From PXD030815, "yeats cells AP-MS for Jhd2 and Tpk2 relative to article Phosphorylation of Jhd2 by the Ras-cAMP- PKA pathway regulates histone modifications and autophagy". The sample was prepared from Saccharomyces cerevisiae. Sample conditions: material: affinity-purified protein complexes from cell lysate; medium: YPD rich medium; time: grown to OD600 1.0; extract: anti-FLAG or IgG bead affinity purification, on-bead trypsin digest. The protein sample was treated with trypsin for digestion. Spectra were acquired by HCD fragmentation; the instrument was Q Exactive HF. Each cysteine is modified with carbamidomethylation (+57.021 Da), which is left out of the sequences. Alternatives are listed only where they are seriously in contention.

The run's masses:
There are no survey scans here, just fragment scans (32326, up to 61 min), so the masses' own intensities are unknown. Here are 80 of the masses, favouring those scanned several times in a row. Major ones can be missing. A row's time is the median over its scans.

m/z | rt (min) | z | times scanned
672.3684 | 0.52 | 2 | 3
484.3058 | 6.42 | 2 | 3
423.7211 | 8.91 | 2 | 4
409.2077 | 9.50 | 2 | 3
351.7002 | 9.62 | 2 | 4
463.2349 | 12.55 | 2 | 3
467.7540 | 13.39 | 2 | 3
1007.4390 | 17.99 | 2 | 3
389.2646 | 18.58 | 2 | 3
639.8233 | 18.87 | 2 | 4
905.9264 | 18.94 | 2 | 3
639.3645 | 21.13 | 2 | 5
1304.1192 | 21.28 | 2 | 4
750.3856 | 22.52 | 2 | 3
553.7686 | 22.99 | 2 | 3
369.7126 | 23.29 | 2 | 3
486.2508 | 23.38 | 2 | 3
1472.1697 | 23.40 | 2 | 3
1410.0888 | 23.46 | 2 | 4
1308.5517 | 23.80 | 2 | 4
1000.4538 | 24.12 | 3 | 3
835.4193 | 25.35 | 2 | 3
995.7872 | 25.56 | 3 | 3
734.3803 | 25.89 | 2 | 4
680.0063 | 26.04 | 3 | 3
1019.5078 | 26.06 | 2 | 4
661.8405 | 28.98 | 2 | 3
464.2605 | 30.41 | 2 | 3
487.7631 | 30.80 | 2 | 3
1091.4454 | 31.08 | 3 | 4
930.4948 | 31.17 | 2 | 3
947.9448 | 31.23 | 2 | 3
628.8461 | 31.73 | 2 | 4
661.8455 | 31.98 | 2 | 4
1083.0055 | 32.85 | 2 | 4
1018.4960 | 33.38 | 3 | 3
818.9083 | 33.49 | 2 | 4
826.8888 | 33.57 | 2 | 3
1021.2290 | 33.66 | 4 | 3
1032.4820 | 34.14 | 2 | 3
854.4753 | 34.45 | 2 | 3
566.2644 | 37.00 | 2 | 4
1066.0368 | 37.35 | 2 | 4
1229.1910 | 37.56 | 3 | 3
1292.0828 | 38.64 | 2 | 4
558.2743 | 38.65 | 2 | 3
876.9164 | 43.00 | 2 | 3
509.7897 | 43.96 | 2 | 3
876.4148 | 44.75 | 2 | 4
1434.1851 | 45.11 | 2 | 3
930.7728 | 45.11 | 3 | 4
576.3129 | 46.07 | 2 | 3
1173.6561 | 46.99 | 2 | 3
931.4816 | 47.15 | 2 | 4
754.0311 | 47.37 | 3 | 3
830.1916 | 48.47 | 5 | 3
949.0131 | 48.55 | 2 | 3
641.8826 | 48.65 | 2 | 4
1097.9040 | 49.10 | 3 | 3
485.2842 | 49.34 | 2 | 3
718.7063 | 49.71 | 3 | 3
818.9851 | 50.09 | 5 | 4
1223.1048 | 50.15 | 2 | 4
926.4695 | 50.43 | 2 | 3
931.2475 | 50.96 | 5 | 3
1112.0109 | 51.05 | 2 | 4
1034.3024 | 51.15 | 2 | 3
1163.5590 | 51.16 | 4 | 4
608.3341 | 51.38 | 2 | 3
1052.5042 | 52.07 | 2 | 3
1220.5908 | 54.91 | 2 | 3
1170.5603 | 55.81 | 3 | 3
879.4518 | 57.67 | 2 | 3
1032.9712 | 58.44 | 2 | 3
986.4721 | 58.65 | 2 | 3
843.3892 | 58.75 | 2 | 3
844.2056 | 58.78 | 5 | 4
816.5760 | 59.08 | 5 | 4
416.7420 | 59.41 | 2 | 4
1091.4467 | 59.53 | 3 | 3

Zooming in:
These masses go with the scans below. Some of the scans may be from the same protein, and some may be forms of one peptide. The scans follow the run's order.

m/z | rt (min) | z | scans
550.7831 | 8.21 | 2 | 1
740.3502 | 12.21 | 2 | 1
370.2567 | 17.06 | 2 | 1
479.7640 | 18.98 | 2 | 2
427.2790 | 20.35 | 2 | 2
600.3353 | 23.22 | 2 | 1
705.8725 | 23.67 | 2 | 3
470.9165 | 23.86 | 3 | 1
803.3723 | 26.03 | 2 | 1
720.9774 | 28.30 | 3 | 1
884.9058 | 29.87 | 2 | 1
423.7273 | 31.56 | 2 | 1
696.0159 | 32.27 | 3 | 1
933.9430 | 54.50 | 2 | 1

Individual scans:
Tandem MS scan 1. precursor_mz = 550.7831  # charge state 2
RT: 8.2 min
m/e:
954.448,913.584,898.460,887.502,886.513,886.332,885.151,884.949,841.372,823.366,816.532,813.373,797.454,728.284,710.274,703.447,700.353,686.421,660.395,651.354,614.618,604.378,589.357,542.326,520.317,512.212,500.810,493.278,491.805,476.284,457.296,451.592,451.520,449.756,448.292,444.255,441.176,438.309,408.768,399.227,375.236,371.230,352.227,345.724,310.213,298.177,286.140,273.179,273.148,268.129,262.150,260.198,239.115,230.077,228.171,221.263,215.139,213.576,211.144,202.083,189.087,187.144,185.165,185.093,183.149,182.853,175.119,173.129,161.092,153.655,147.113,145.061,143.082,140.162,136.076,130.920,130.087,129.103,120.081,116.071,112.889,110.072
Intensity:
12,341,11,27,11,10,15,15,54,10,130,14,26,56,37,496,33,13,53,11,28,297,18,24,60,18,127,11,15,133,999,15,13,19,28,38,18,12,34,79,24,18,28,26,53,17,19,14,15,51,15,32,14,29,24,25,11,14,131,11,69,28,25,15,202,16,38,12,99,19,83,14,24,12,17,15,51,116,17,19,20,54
Ion assignments: {"y1-H2O": 129.103, "y1": 147.113, "y7^2": 399.227, "b7": 728.284, "immonium H": 110.072, "b8": 841.372, "y6": 660.395, "y1-NH3": 130.087, "b7-H2O": 710.274, "y2": 260.198, "y7": 797.454, "y8^2": 449.756, "b4": 441.176, "b5": 512.212, "y5": 589.357, "a8": 813.373, "b9": 954.448, "y9^2": 493.278, "b8-H2O": 823.366}
Possible identities:
1. DSTHASEILK 90%

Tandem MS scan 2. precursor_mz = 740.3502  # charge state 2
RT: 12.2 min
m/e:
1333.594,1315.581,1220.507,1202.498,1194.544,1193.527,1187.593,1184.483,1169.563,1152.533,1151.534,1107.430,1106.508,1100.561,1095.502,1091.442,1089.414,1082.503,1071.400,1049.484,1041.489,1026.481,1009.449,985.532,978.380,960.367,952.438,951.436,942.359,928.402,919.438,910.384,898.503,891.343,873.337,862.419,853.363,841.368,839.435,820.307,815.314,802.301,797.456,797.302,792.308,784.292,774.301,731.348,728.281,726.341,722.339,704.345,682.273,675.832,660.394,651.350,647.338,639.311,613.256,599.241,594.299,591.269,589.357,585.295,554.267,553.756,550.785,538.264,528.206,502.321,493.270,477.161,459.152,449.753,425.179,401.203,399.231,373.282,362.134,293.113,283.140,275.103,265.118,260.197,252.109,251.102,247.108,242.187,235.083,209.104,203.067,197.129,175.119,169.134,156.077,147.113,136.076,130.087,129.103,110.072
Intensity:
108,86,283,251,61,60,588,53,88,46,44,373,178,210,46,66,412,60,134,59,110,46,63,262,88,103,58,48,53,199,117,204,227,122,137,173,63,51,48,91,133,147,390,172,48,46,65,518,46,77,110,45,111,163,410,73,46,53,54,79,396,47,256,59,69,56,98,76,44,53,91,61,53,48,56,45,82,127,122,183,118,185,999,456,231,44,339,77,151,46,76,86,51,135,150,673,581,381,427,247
Against scan 1, the neutral mass is about 379.13 Da heavier. Recurring here: that scan's y1, y2, y5, y6, y7, y7^2, y8^2 and y9^2. Moved by the same mass: scan 1's b4 to 820.307 (b7 here), b5 to 891.343 (b8 here), b7 to 1107.430 (b10 here), b8 to 1220.507 (b11 here), b9 to 1333.594 (b12 here).
Ion assignments: {"a2": 265.118, "y1": 147.113, "y11": 1187.593, "immonium Y": 136.076, "precursor-H2O^2": 731.348, "y2": 260.197, "y1-H2O": 129.103, "b10-H2O": 1089.414, "y6": 660.394, "y11^2": 594.299, "y7": 797.456, "y1-NH3": 130.087, "b10": 1107.430, "b11": 1220.507, "y9": 985.532, "y5": 589.357, "b11-H2O": 1202.498, "immonium H": 110.072, "y8": 898.503, "y10": 1100.561, "b2-H2O": 275.103, "b2": 293.113, "y12^2": 675.832, "b7-H2O": 802.301, "b8-H2O": 873.337, "y3": 373.282, "b8": 891.343, "b3-H2O": 362.134, "b12": 1333.594, "b9-H2O": 960.367, "y10^2": 550.785, "y9^2": 493.270, "b7": 820.307, "b9": 978.380, "b12-H2O": 1315.581, "y7^2": 399.231, "y2-H2O": 242.187, "internal-SD": 203.067, "b4-H2O": 477.161, "y11-H2O^2": 585.295, "internal-HASE": 425.179, "y4": 502.321, "y8^2": 449.753, "internal-HA": 209.104, "internal-ASEI": 401.203, "internal-YS": 251.102}
Possible identities:
1. EYSDSTHASEILK 99%

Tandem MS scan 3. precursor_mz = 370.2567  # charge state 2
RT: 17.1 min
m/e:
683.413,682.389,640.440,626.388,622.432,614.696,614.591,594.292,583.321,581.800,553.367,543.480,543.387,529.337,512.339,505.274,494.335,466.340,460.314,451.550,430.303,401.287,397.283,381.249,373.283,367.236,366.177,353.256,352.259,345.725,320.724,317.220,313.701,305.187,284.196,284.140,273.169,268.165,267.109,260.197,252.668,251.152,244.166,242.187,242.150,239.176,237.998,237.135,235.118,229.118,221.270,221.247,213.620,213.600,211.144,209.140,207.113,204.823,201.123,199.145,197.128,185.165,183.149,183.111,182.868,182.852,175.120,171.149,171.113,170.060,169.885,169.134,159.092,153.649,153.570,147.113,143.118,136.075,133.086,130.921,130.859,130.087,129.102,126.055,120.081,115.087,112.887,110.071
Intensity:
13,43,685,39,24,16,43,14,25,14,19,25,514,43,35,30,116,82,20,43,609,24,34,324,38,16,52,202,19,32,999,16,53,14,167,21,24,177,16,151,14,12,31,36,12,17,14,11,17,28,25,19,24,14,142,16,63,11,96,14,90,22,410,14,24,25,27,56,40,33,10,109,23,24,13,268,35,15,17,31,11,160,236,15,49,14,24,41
Ion assignments: {"y6^2": 320.724, "y6": 640.440, "y4": 430.303, "y5": 543.387, "internal-PI-CO": 183.149, "internal-PIGL": 381.249, "y1": 147.113, "y1-H2O": 129.102, "internal-PIG": 268.165, "internal-IGL": 284.196, "y1-NH3": 130.087, "y2": 260.197, "internal-PI": 211.144, "internal-PIGLL": 494.335, "a2": 169.134, "b2": 197.128, "internal-IG": 171.113, "y3": 373.283, "y2-H2O": 242.187, "internal-IG-CO": 143.118, "internal-IGLL": 397.283, "b4": 367.236}
Possible identities:
1. VPIGLLK 99%

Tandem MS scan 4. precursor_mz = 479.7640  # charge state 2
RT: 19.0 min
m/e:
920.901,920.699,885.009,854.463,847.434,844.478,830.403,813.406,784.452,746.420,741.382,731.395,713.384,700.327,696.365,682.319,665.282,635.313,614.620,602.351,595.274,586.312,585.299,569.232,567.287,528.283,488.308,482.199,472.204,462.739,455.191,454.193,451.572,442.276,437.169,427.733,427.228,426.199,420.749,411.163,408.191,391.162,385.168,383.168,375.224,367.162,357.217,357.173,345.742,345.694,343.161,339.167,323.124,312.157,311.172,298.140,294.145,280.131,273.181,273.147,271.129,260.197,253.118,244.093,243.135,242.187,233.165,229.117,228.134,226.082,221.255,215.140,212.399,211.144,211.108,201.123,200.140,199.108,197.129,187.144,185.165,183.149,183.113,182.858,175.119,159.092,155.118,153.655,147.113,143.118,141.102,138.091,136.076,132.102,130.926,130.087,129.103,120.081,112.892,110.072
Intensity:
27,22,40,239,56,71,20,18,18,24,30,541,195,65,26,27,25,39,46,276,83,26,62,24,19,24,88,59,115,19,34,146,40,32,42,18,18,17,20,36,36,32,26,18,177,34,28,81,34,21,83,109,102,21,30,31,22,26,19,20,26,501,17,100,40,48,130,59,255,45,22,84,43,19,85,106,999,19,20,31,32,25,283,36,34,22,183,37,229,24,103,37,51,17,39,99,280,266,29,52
Ion assignments: {"a2": 200.140, "y6": 731.395, "y2": 260.197, "y1-H2O": 129.103, "y5": 602.351, "b2": 228.134, "y1": 147.113, "y6-H2O": 713.384, "y3": 375.224, "b4-NH3": 454.193, "internal-ENLD": 472.204, "b3-H2O": 339.167, "internal-LD-CO": 201.123, "internal-EN": 244.093, "y1-NH3": 130.087, "y4": 488.308, "b2-NH3": 211.108, "internal-LE-CO": 215.140, "internal-NLD": 343.161, "b3": 357.173, "y7": 844.478, "internal-LD": 229.117, "y2-H2O": 242.187, "internal-EN-H2O": 226.082, "internal-LE": 243.135, "y3-H2O": 357.217}
Possible identities:
1. NLENLDLK 99%

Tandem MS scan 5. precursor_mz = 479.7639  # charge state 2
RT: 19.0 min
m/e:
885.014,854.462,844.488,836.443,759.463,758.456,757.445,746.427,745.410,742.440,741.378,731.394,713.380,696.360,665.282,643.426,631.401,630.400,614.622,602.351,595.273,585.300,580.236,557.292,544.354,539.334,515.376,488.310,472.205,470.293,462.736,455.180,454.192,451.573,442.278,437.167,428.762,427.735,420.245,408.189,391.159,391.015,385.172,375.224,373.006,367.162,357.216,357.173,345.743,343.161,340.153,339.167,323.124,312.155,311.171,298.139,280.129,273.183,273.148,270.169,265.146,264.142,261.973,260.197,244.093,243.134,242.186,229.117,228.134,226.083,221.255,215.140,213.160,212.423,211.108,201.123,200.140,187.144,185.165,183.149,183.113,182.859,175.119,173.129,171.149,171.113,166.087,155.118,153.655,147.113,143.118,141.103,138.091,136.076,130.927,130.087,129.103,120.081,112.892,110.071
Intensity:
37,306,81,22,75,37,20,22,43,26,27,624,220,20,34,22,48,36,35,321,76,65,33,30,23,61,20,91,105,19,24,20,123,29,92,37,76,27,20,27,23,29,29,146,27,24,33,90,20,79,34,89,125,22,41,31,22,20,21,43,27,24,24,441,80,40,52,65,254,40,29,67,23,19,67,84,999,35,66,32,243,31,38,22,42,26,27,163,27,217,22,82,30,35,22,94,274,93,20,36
The same precursor as scan 4 and at about the same time. Recurring here: scan 4's b2, b3, y1, y2, y3, y4, y5 and y6.
Ion assignments: {"a2": 200.140, "y6": 731.394, "y2": 260.197, "y5": 602.351, "y1-H2O": 129.103, "b2": 228.134, "y6-H2O": 713.380, "y1": 147.113, "y3": 375.224, "b4-NH3": 454.192, "internal-ENLD": 472.205, "y1-NH3": 130.087, "y4": 488.310, "b3": 357.173, "b3-H2O": 339.167, "internal-LD-CO": 201.123, "internal-EN": 244.093, "internal-NLD": 343.161, "internal-LE-CO": 215.140, "b2-NH3": 211.108, "internal-LD": 229.117, "y2-H2O": 242.186, "internal-LE": 243.134, "internal-EN-H2O": 226.083, "b3-NH3": 340.153, "y3-H2O": 357.216, "y4-H2O": 470.293}
Possible identities:
1. NLENLDLK 99%

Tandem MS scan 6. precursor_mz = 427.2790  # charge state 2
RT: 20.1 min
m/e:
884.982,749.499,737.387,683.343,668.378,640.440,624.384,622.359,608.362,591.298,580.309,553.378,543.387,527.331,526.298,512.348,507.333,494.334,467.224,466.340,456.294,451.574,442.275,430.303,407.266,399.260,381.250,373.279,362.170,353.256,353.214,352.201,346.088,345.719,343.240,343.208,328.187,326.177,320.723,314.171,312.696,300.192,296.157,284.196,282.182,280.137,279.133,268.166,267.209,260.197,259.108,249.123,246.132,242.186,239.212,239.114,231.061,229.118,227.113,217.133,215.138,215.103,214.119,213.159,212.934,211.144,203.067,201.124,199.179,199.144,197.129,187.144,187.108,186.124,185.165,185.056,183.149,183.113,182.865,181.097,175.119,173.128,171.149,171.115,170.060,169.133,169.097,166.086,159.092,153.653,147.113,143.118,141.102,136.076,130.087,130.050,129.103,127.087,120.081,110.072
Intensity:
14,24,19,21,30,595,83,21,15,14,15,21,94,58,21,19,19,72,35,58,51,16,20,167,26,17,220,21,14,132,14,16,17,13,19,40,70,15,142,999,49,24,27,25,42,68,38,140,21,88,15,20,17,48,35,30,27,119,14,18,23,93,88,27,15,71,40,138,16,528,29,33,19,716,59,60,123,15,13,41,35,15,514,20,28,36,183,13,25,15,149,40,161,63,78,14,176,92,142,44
Relative to scan 3, this peptide measures about 114.04 Da heavier. Recurring here: that scan's y1, y2, y3, y4, y5, y6 and y6^2.
Ion assignments: {"a2": 186.124, "y6": 640.440, "internal-PIGL": 381.250, "y1-H2O": 129.103, "y4": 430.303, "y1": 147.113, "y6^2": 320.723, "internal-PIG": 268.166, "y5": 543.387, "b2": 214.119, "y2": 260.197, "y1-NH3": 130.087, "internal-PIGLL": 494.334, "y2-H2O": 242.186, "internal-IGL": 284.196, "y3": 373.279}
Possible identities:
1. NVPIGLLK 99%

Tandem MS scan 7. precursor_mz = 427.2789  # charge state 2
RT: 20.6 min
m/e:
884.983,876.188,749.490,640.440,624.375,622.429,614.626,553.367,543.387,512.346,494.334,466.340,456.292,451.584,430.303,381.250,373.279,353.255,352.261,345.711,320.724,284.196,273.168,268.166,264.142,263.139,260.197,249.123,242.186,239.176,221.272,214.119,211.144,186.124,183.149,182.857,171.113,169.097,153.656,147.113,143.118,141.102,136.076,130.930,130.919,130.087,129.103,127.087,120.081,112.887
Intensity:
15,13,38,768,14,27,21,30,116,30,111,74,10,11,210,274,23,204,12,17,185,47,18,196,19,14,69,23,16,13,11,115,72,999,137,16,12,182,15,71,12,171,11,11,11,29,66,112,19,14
The same precursor as scan 6. Shared peaks include that scan's b2, y1, y2, y3, y4, y5, y6 and y6^2.
Ion assignments: {"a2": 186.124, "y6": 640.440, "internal-PIGL": 381.250, "y4": 430.303, "internal-PIG": 268.166, "y6^2": 320.724, "internal-PI-CO": 183.149, "y5": 543.387, "b2": 214.119, "internal-PIGLL": 494.334, "internal-PI": 211.144, "y1": 147.113, "y2": 260.197, "y1-H2O": 129.103, "internal-IGL": 284.196, "y1-NH3": 130.087, "y3": 373.279, "y2-H2O": 242.186, "internal-IG": 171.113, "internal-IG-CO": 143.118}
Possible identities:
1. NVPIGLLK 99%

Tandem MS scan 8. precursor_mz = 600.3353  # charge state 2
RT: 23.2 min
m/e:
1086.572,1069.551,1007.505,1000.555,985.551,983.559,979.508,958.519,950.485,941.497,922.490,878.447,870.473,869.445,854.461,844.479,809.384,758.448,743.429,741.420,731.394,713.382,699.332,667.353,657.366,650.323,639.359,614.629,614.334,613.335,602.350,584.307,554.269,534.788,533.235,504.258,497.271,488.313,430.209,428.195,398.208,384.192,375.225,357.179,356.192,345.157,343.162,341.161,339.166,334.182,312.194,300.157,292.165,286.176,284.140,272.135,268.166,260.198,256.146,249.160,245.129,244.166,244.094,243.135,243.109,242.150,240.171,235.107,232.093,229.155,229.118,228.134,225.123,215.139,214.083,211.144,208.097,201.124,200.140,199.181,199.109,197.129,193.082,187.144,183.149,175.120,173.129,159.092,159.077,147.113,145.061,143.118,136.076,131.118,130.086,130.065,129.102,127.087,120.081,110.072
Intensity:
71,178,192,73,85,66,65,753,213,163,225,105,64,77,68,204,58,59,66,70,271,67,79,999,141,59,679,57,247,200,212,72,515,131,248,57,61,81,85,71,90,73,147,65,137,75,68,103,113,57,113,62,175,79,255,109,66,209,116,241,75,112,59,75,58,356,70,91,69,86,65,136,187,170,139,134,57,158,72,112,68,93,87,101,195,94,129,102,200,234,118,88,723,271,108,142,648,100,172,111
Relative to scan 4, the neutral mass is about 241.14 Da heavier. Shared peaks include scan 4's y1, y2, y3, y4, y5, y6 and y7.
Ion assignments: {"y8": 958.519, "y1-H2O": 129.102, "b2": 242.150, "y6": 731.394, "y1": 147.113, "y5": 602.350, "y2": 260.198, "y7": 844.479, "b2-NH3": 225.123, "y9-NH3": 1069.551, "y8-NH3": 941.497, "y3": 375.225, "b3": 356.192, "y9-H2O^2": 534.788, "b3-NH3": 339.166, "y1-NH3": 130.086, "y4": 488.313, "y9": 1086.572, "internal-NLD": 343.162, "y6-H2O": 713.382, "internal-NLE": 357.179}
Possible identities:
1. IQNLENLDLK 99%

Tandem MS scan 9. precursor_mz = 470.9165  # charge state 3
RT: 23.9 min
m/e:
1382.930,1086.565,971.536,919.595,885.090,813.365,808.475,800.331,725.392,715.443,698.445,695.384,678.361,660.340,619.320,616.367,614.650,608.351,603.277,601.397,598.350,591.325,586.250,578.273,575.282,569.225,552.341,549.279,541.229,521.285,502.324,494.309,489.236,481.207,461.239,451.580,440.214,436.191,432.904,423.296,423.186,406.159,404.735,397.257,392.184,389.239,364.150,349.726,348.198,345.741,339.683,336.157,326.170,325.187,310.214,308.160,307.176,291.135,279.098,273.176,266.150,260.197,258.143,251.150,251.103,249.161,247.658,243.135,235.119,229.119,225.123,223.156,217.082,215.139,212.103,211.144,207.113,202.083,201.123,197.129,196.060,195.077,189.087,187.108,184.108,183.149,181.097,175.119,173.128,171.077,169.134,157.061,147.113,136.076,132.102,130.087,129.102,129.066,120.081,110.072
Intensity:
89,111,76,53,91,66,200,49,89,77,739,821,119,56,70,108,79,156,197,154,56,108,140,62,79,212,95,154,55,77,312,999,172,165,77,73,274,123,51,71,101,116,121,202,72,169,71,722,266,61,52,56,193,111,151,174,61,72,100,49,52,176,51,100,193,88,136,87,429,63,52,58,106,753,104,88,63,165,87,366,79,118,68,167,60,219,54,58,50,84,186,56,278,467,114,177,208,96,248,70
Ion assignments: {"y4": 494.309, "y6": 695.384, "immonium Y": 136.076, "y1": 147.113, "b4": 440.214, "y6^2": 348.198, "y1-H2O": 129.102, "y3": 397.257, "y7": 808.475, "b5": 603.277, "internal-PID": 326.170, "y1-NH3": 130.087, "y2": 260.197, "b3-NH3": 308.160, "internal-PIDY": 489.236, "y5": 608.351, "b5-NH3": 586.250, "y4^2": 247.658, "internal-SNPH": 436.191, "y7^2": 404.735, "y6-NH3": 678.361, "b2-NH3": 195.077, "y9": 1086.565, "b3": 325.187, "y5-NH3": 591.325, "b2": 212.103, "b4-NH3": 423.186, "a5": 575.282, "y8": 971.536, "internal-IDY": 392.184, "immonium H": 110.072, "b3-H2O": 307.176, "a2": 184.108, "y6-NH3^2": 339.683, "y11^3": 432.904}
Possible identities:
1. NPIDYLSNPHIK 99%

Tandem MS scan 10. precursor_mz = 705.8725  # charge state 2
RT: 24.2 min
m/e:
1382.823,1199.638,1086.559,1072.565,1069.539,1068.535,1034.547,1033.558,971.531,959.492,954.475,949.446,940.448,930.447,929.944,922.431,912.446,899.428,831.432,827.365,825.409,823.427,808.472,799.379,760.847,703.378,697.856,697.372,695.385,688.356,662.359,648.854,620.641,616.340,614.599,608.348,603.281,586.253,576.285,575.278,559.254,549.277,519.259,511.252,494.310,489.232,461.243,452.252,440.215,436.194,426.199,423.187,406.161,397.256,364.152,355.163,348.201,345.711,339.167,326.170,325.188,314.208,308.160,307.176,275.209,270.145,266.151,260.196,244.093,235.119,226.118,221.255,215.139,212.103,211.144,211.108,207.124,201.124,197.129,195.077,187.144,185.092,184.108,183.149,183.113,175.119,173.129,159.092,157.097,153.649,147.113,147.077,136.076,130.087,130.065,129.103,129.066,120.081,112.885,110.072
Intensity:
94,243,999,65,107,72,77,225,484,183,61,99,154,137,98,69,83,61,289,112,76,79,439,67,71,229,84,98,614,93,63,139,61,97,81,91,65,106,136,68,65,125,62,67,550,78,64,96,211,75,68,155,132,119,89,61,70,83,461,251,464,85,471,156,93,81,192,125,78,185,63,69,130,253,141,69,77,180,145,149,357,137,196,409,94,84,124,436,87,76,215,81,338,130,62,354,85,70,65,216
Same neutral mass as scan 9, at another charge and at about the same time. Recurring here: that scan's y3, y4, y5, y6, y6^2, y7, y8 and y9.
Ion assignments: {"y9": 1086.559, "y6": 695.385, "y4": 494.310, "y8": 971.531, "b3-NH3": 308.160, "b3": 325.188, "y7": 808.472, "internal-PI-CO": 183.149, "y1-H2O": 129.103, "immonium Y": 136.076, "b2": 212.103, "internal-PID": 326.170, "y10": 1199.638, "immonium H": 110.072, "y1": 147.113, "b4": 440.215, "a2": 184.108, "internal-PH": 235.119, "internal-LS": 201.124, "b3-H2O": 307.176, "b4-NH3": 423.187, "b2-NH3": 195.077, "internal-PI": 211.144, "y11^2": 648.854, "b10^2": 576.285, "y1-NH3": 130.087, "y2": 260.196, "internal-LS-CO": 173.129, "y3": 397.256, "y9-NH3": 1069.539, "b5-NH3": 586.253, "internal-LS-H2O": 183.113, "y5": 608.348, "internal-PIDY": 489.232, "internal-PH-CO": 207.124, "internal-SNPH": 436.194, "y6^2": 348.201, "b5": 603.281, "b8-H2O": 899.428}
Possible identities:
1. NPIDYLSNPHIK 99%

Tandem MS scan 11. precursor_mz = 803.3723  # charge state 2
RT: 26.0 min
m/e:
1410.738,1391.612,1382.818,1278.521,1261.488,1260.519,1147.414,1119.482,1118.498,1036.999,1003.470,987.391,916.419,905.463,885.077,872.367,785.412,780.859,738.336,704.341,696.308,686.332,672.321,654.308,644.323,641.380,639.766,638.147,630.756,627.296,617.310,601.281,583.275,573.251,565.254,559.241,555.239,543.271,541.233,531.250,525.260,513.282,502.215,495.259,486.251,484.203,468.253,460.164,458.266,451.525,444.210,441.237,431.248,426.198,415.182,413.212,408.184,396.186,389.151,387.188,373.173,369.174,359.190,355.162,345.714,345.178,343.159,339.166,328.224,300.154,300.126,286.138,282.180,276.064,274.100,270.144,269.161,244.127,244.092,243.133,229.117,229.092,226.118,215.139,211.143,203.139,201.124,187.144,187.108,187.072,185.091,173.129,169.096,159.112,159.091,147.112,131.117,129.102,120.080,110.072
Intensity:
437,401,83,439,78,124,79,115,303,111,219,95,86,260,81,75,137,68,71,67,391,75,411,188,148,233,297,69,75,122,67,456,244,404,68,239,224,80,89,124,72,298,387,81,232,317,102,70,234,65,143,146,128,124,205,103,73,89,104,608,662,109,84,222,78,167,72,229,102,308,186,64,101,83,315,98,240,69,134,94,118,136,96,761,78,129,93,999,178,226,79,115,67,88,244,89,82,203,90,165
Ion assignments: {"a2": 187.144, "b2": 215.139, "y10": 1278.521, "y11": 1391.612, "y11^2": 696.308, "y9": 1118.498, "y4": 513.282, "y10^2": 639.766, "y2": 269.161, "y5": 641.380, "y8": 1003.470, "immonium H": 110.072, "y10-H2O": 1260.519, "internal-LCD": 389.151, "b3": 328.224, "immonium F": 120.080, "y10-NH3": 1261.488, "y10-H2O^2": 630.756}
Possible identities:
1. TILCDSCDKPFHI 99%

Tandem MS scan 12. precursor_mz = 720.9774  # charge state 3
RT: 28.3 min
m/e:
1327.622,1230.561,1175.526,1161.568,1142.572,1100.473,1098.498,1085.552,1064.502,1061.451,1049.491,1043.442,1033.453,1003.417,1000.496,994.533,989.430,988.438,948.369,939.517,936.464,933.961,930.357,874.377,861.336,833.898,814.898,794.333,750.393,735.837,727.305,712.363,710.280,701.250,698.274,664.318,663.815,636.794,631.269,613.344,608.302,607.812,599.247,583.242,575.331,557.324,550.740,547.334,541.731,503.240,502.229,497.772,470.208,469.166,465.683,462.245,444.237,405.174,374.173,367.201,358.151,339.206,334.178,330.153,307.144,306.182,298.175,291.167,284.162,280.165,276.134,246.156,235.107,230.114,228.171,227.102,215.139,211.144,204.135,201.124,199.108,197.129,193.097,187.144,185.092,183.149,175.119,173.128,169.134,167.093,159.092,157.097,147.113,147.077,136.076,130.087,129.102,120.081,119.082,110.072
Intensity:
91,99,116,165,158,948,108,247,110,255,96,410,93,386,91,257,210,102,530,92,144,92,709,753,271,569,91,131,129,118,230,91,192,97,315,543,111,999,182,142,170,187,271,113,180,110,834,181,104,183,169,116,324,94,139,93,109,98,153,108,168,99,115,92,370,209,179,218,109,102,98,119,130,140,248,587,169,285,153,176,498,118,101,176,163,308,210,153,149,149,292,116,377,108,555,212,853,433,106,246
Ion assignments: {"y8": 1100.473, "y1-H2O": 129.102, "y8^2": 550.740, "y6": 874.377, "b8-H2O": 930.357, "immonium Y": 136.076, "b8": 948.369, "immonium F": 120.081, "b9-H2O": 1043.442, "y7": 1003.417, "y1": 147.113, "y2": 307.144, "y3": 470.208, "b6": 698.274, "y4": 599.247, "b7": 861.336, "b9": 1061.451, "immonium H": 110.072, "y5": 727.305, "y1-NH3": 130.087, "y5-NH3": 710.280, "internal-PEFQE": 631.269, "internal-SLP": 298.175, "internal-PEFQ": 502.229, "internal-PEF": 374.173, "b2": 230.114, "b8-H2O^2": 465.683, "internal-PEFQEY": 794.333, "b5": 583.242, "y8-H2O^2": 541.731, "internal-SLP-H2O": 280.165, "internal-EFQ": 405.174, "internal-DTHD": 469.166, "a9": 1033.453}
Possible identities:
1. TQDTHDYSLPEFQEYCK 99%

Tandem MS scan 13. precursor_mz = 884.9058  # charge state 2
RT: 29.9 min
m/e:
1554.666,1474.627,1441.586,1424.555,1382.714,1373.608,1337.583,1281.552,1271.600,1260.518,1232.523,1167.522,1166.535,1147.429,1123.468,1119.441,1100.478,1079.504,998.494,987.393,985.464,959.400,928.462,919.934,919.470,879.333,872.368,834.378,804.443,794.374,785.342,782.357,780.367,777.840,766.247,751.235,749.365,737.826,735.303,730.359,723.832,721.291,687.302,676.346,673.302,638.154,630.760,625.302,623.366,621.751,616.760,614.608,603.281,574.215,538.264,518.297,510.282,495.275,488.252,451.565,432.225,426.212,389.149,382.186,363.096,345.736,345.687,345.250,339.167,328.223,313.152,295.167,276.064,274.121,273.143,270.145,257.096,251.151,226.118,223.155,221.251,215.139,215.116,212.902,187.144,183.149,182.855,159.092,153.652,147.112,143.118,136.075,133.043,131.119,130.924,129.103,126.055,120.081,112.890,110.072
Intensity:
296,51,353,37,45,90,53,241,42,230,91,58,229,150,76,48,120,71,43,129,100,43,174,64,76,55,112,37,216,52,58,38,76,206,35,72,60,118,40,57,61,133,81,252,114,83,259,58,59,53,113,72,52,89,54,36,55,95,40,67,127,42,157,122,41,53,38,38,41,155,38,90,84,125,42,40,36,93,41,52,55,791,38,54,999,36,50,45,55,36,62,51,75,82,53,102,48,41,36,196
Against scan 11, this peptide measures about 163.07 Da heavier. The peaks in common include scan 11's b2 and b3. Shifted by that mass: scan 11's y2 to 432.225 (y3 here), y4 to 676.346 (y5 here), y5 to 804.443 (y6 here), y8 to 1166.535 (y9 here), y9 to 1281.552 (y10 here).
Ion assignments: {"a2": 187.144, "b2": 215.139, "y11": 1441.586, "y12": 1554.666, "y5": 676.346, "y10": 1281.552, "y9": 1166.535, "y6": 804.443, "y12^2": 777.840, "immonium H": 110.072, "internal-LCD": 389.149, "b3": 328.223, "y11^2": 721.291, "y3": 432.225, "internal-LC": 274.121, "internal-PFH": 382.186, "b12^2": 737.826, "internal-PFHI": 495.275, "internal-HI": 251.151, "y2": 295.167, "internal-CD": 276.064, "y7": 919.470, "immonium C(cam)": 133.043, "y8": 1079.504, "internal-KPFH": 510.282, "b11": 1337.583, "internal-HI-CO": 223.155, "b13^2": 794.374, "b5": 603.281, "b12": 1474.627, "immonium Y": 136.075, "internal-CDS": 363.096, "immonium F": 120.081, "b4": 488.252, "y11-NH3": 1424.555, "y13^2": 834.378}
Possible identities:
1. TILCDSCDKPFHIY 99%

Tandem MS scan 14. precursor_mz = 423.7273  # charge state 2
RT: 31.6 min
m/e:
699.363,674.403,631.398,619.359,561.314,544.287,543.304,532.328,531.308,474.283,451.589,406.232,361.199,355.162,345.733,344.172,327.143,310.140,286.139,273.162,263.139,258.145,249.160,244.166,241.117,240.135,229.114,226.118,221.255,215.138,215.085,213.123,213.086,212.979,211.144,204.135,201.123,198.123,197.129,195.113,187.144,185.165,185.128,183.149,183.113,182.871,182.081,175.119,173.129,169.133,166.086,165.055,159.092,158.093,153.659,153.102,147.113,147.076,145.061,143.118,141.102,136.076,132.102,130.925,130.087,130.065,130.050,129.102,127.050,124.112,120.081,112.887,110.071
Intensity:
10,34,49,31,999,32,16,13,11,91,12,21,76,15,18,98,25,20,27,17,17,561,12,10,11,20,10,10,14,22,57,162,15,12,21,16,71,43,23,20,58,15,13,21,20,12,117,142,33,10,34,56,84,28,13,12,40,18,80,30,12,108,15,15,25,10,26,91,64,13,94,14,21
Ion assignments: {"y4": 561.314, "a3": 258.145, "y1": 175.119, "y2-NH3": 344.172, "y3": 474.283, "immonium W": 159.092, "a2": 145.061, "y2": 361.199, "internal-IS": 201.123, "y5": 674.403, "internal-IS-CO": 173.129, "y4-NH3": 544.287, "y1-NH3": 158.093, "b3": 286.139, "internal-IS-H2O": 183.113, "y4-H2O": 543.304, "b4-H2O": 355.162}
Possible identities:
1. GDISLWR 99%

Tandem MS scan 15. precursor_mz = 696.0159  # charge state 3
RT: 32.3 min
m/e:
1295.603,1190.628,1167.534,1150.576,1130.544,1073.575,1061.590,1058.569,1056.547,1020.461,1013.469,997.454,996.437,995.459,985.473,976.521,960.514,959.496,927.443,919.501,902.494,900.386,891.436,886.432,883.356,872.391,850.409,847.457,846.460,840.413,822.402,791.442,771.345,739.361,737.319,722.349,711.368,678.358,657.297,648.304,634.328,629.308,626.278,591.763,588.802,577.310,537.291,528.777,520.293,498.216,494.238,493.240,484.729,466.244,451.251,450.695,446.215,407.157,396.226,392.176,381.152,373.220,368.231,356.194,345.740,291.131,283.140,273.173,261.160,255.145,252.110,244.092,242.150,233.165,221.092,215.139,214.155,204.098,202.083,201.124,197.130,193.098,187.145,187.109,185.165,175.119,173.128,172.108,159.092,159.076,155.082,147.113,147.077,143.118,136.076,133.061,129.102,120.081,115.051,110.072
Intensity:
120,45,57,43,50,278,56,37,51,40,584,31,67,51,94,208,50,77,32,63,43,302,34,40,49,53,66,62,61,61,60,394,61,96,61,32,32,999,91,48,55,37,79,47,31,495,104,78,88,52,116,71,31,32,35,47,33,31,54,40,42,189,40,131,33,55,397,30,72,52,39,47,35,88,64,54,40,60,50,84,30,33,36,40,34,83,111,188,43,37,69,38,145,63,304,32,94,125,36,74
Ion assignments: {"y6": 678.358, "b9": 1013.469, "y5": 577.310, "internal-PGQ": 283.140, "y7": 791.442, "immonium Y": 136.076, "b8": 900.386, "y10": 1073.575, "y9": 976.521, "y3": 373.220, "y3-NH3": 356.194, "immonium F": 120.081, "b12": 1295.603, "internal-IHNE": 494.238, "y10^2": 537.291, "a9": 985.473, "b6": 657.297, "y4": 520.293, "y1": 175.119, "y10-NH3^2": 528.777, "y9-NH3": 959.496, "immonium H": 110.072, "internal-PG": 155.082, "b9-NH3": 996.437, "b2": 221.092, "y8": 919.501, "b7": 771.345, "b11": 1167.534, "internal-IT": 215.139, "y7^2": 396.226, "a8": 872.391, "y10-NH3": 1056.547, "b9-H2O": 995.459, "b8-NH3": 883.356, "b12^2": 648.304, "internal-NE": 244.092, "b8^2": 450.695, "internal-HNE": 381.152, "internal-QI-CO": 214.155, "internal-HN": 252.110, "a6": 629.308, "internal-TG": 159.076, "internal-IT-CO": 187.145, "internal-QI": 242.150, "y8-H2O^2": 451.251, "a2": 193.098, "b4": 407.157, "internal-IT-H2O": 197.130}
Possible identities:
1. YGADIHNELPGQITGFPTR 99%

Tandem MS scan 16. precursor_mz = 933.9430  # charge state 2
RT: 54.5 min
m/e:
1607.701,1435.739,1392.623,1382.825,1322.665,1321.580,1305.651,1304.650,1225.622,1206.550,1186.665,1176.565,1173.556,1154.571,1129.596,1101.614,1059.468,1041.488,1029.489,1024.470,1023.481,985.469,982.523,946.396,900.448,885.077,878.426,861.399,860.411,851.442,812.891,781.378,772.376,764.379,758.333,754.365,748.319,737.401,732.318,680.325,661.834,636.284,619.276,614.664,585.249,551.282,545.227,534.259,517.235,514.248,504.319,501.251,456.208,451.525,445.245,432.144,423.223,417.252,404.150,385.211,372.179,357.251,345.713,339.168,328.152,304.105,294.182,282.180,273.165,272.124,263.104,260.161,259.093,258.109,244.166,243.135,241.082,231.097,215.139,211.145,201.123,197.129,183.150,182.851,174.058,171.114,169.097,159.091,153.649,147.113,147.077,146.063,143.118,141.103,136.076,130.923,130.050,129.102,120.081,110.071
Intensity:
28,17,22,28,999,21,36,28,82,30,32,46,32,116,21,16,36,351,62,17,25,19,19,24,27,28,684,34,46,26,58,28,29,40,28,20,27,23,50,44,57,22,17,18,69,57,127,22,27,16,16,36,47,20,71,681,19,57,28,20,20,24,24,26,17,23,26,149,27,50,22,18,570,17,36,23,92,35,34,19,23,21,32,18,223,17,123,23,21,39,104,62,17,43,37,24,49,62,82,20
Ion assignments: {"y11": 1322.665, "y7": 878.426, "b3": 432.144, "internal-EE": 259.093, "y8": 1041.488, "b1": 174.058, "internal-IPA": 282.180, "b4": 545.227, "internal-PA": 169.097, "y9": 1154.571, "internal-EE-H2O": 241.082, "immonium F": 120.081, "internal-PALY": 445.245, "internal-PTEQE": 585.249, "y1-H2O": 129.102, "a1": 146.063, "y11^2": 661.834, "y4": 551.282, "internal-PTEQEF": 732.318, "internal-PTEQ": 456.208, "y7-H2O": 860.411, "y5": 680.325, "internal-PA-CO": 141.103, "y1": 147.113, "immonium Y": 136.076, "y11-H2O+i": 1305.651, "internal-TE": 231.097, "y7-NH3": 861.399, "internal-EI-CO": 215.139, "internal-IP-CO": 183.150, "y11-H2O": 1304.650, "y6": 781.378, "a3": 404.150, "a4": 517.235, "y2": 294.182, "y8-H2O": 1023.481, "internal-EI": 243.135, "y4-NH3": 534.259, "internal-EEI": 372.179, "internal-IP": 211.145, "y3": 423.223, "internal-PTE": 328.152, "internal-EQ": 258.109, "y12": 1435.739, "y8-NH3": 1024.470}
Possible identities:
1. [+42.0106]-MEEIPALYPTEQEFK 99%

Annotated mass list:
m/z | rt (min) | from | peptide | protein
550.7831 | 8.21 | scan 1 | DSTHASEILK | JHD2
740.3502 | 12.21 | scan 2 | EYSDSTHASEILK | JHD2
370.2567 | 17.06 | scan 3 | VPIGLLK | JHD2
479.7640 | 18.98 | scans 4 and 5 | NLENLDLK | JHD2
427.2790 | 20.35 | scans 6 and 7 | NVPIGLLK | JHD2
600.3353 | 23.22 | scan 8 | IQNLENLDLK | JHD2
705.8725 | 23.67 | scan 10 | NPIDYLSNPHIK | JHD2
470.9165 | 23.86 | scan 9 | NPIDYLSNPHIK | JHD2
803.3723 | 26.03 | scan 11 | TILCDSCDKPFHI | JHD2
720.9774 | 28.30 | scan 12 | TQDTHDYSLPEFQEYCK | JHD2
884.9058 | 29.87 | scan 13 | TILCDSCDKPFHIY | JHD2
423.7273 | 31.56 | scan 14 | GDISLWR | JHD2
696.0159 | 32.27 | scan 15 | YGADIHNELPGQITGFPTR | JHD2
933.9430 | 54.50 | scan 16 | [+42.0106]-MEEIPALYPTEQEFK | JHD2

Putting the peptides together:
- Scans 1, 2, 3, 4, 5, 6, 7, 8, 9, 10, 11, 12, 13, 14, 15 and 16: 13 peptides of Histone demethylase JHD2 (JHD2, P47156). These scans cover residues 1-27, 61-70, 104-116, 156-162, 169-176, 250-263, 292-308 and 346-364 of its 728 residues.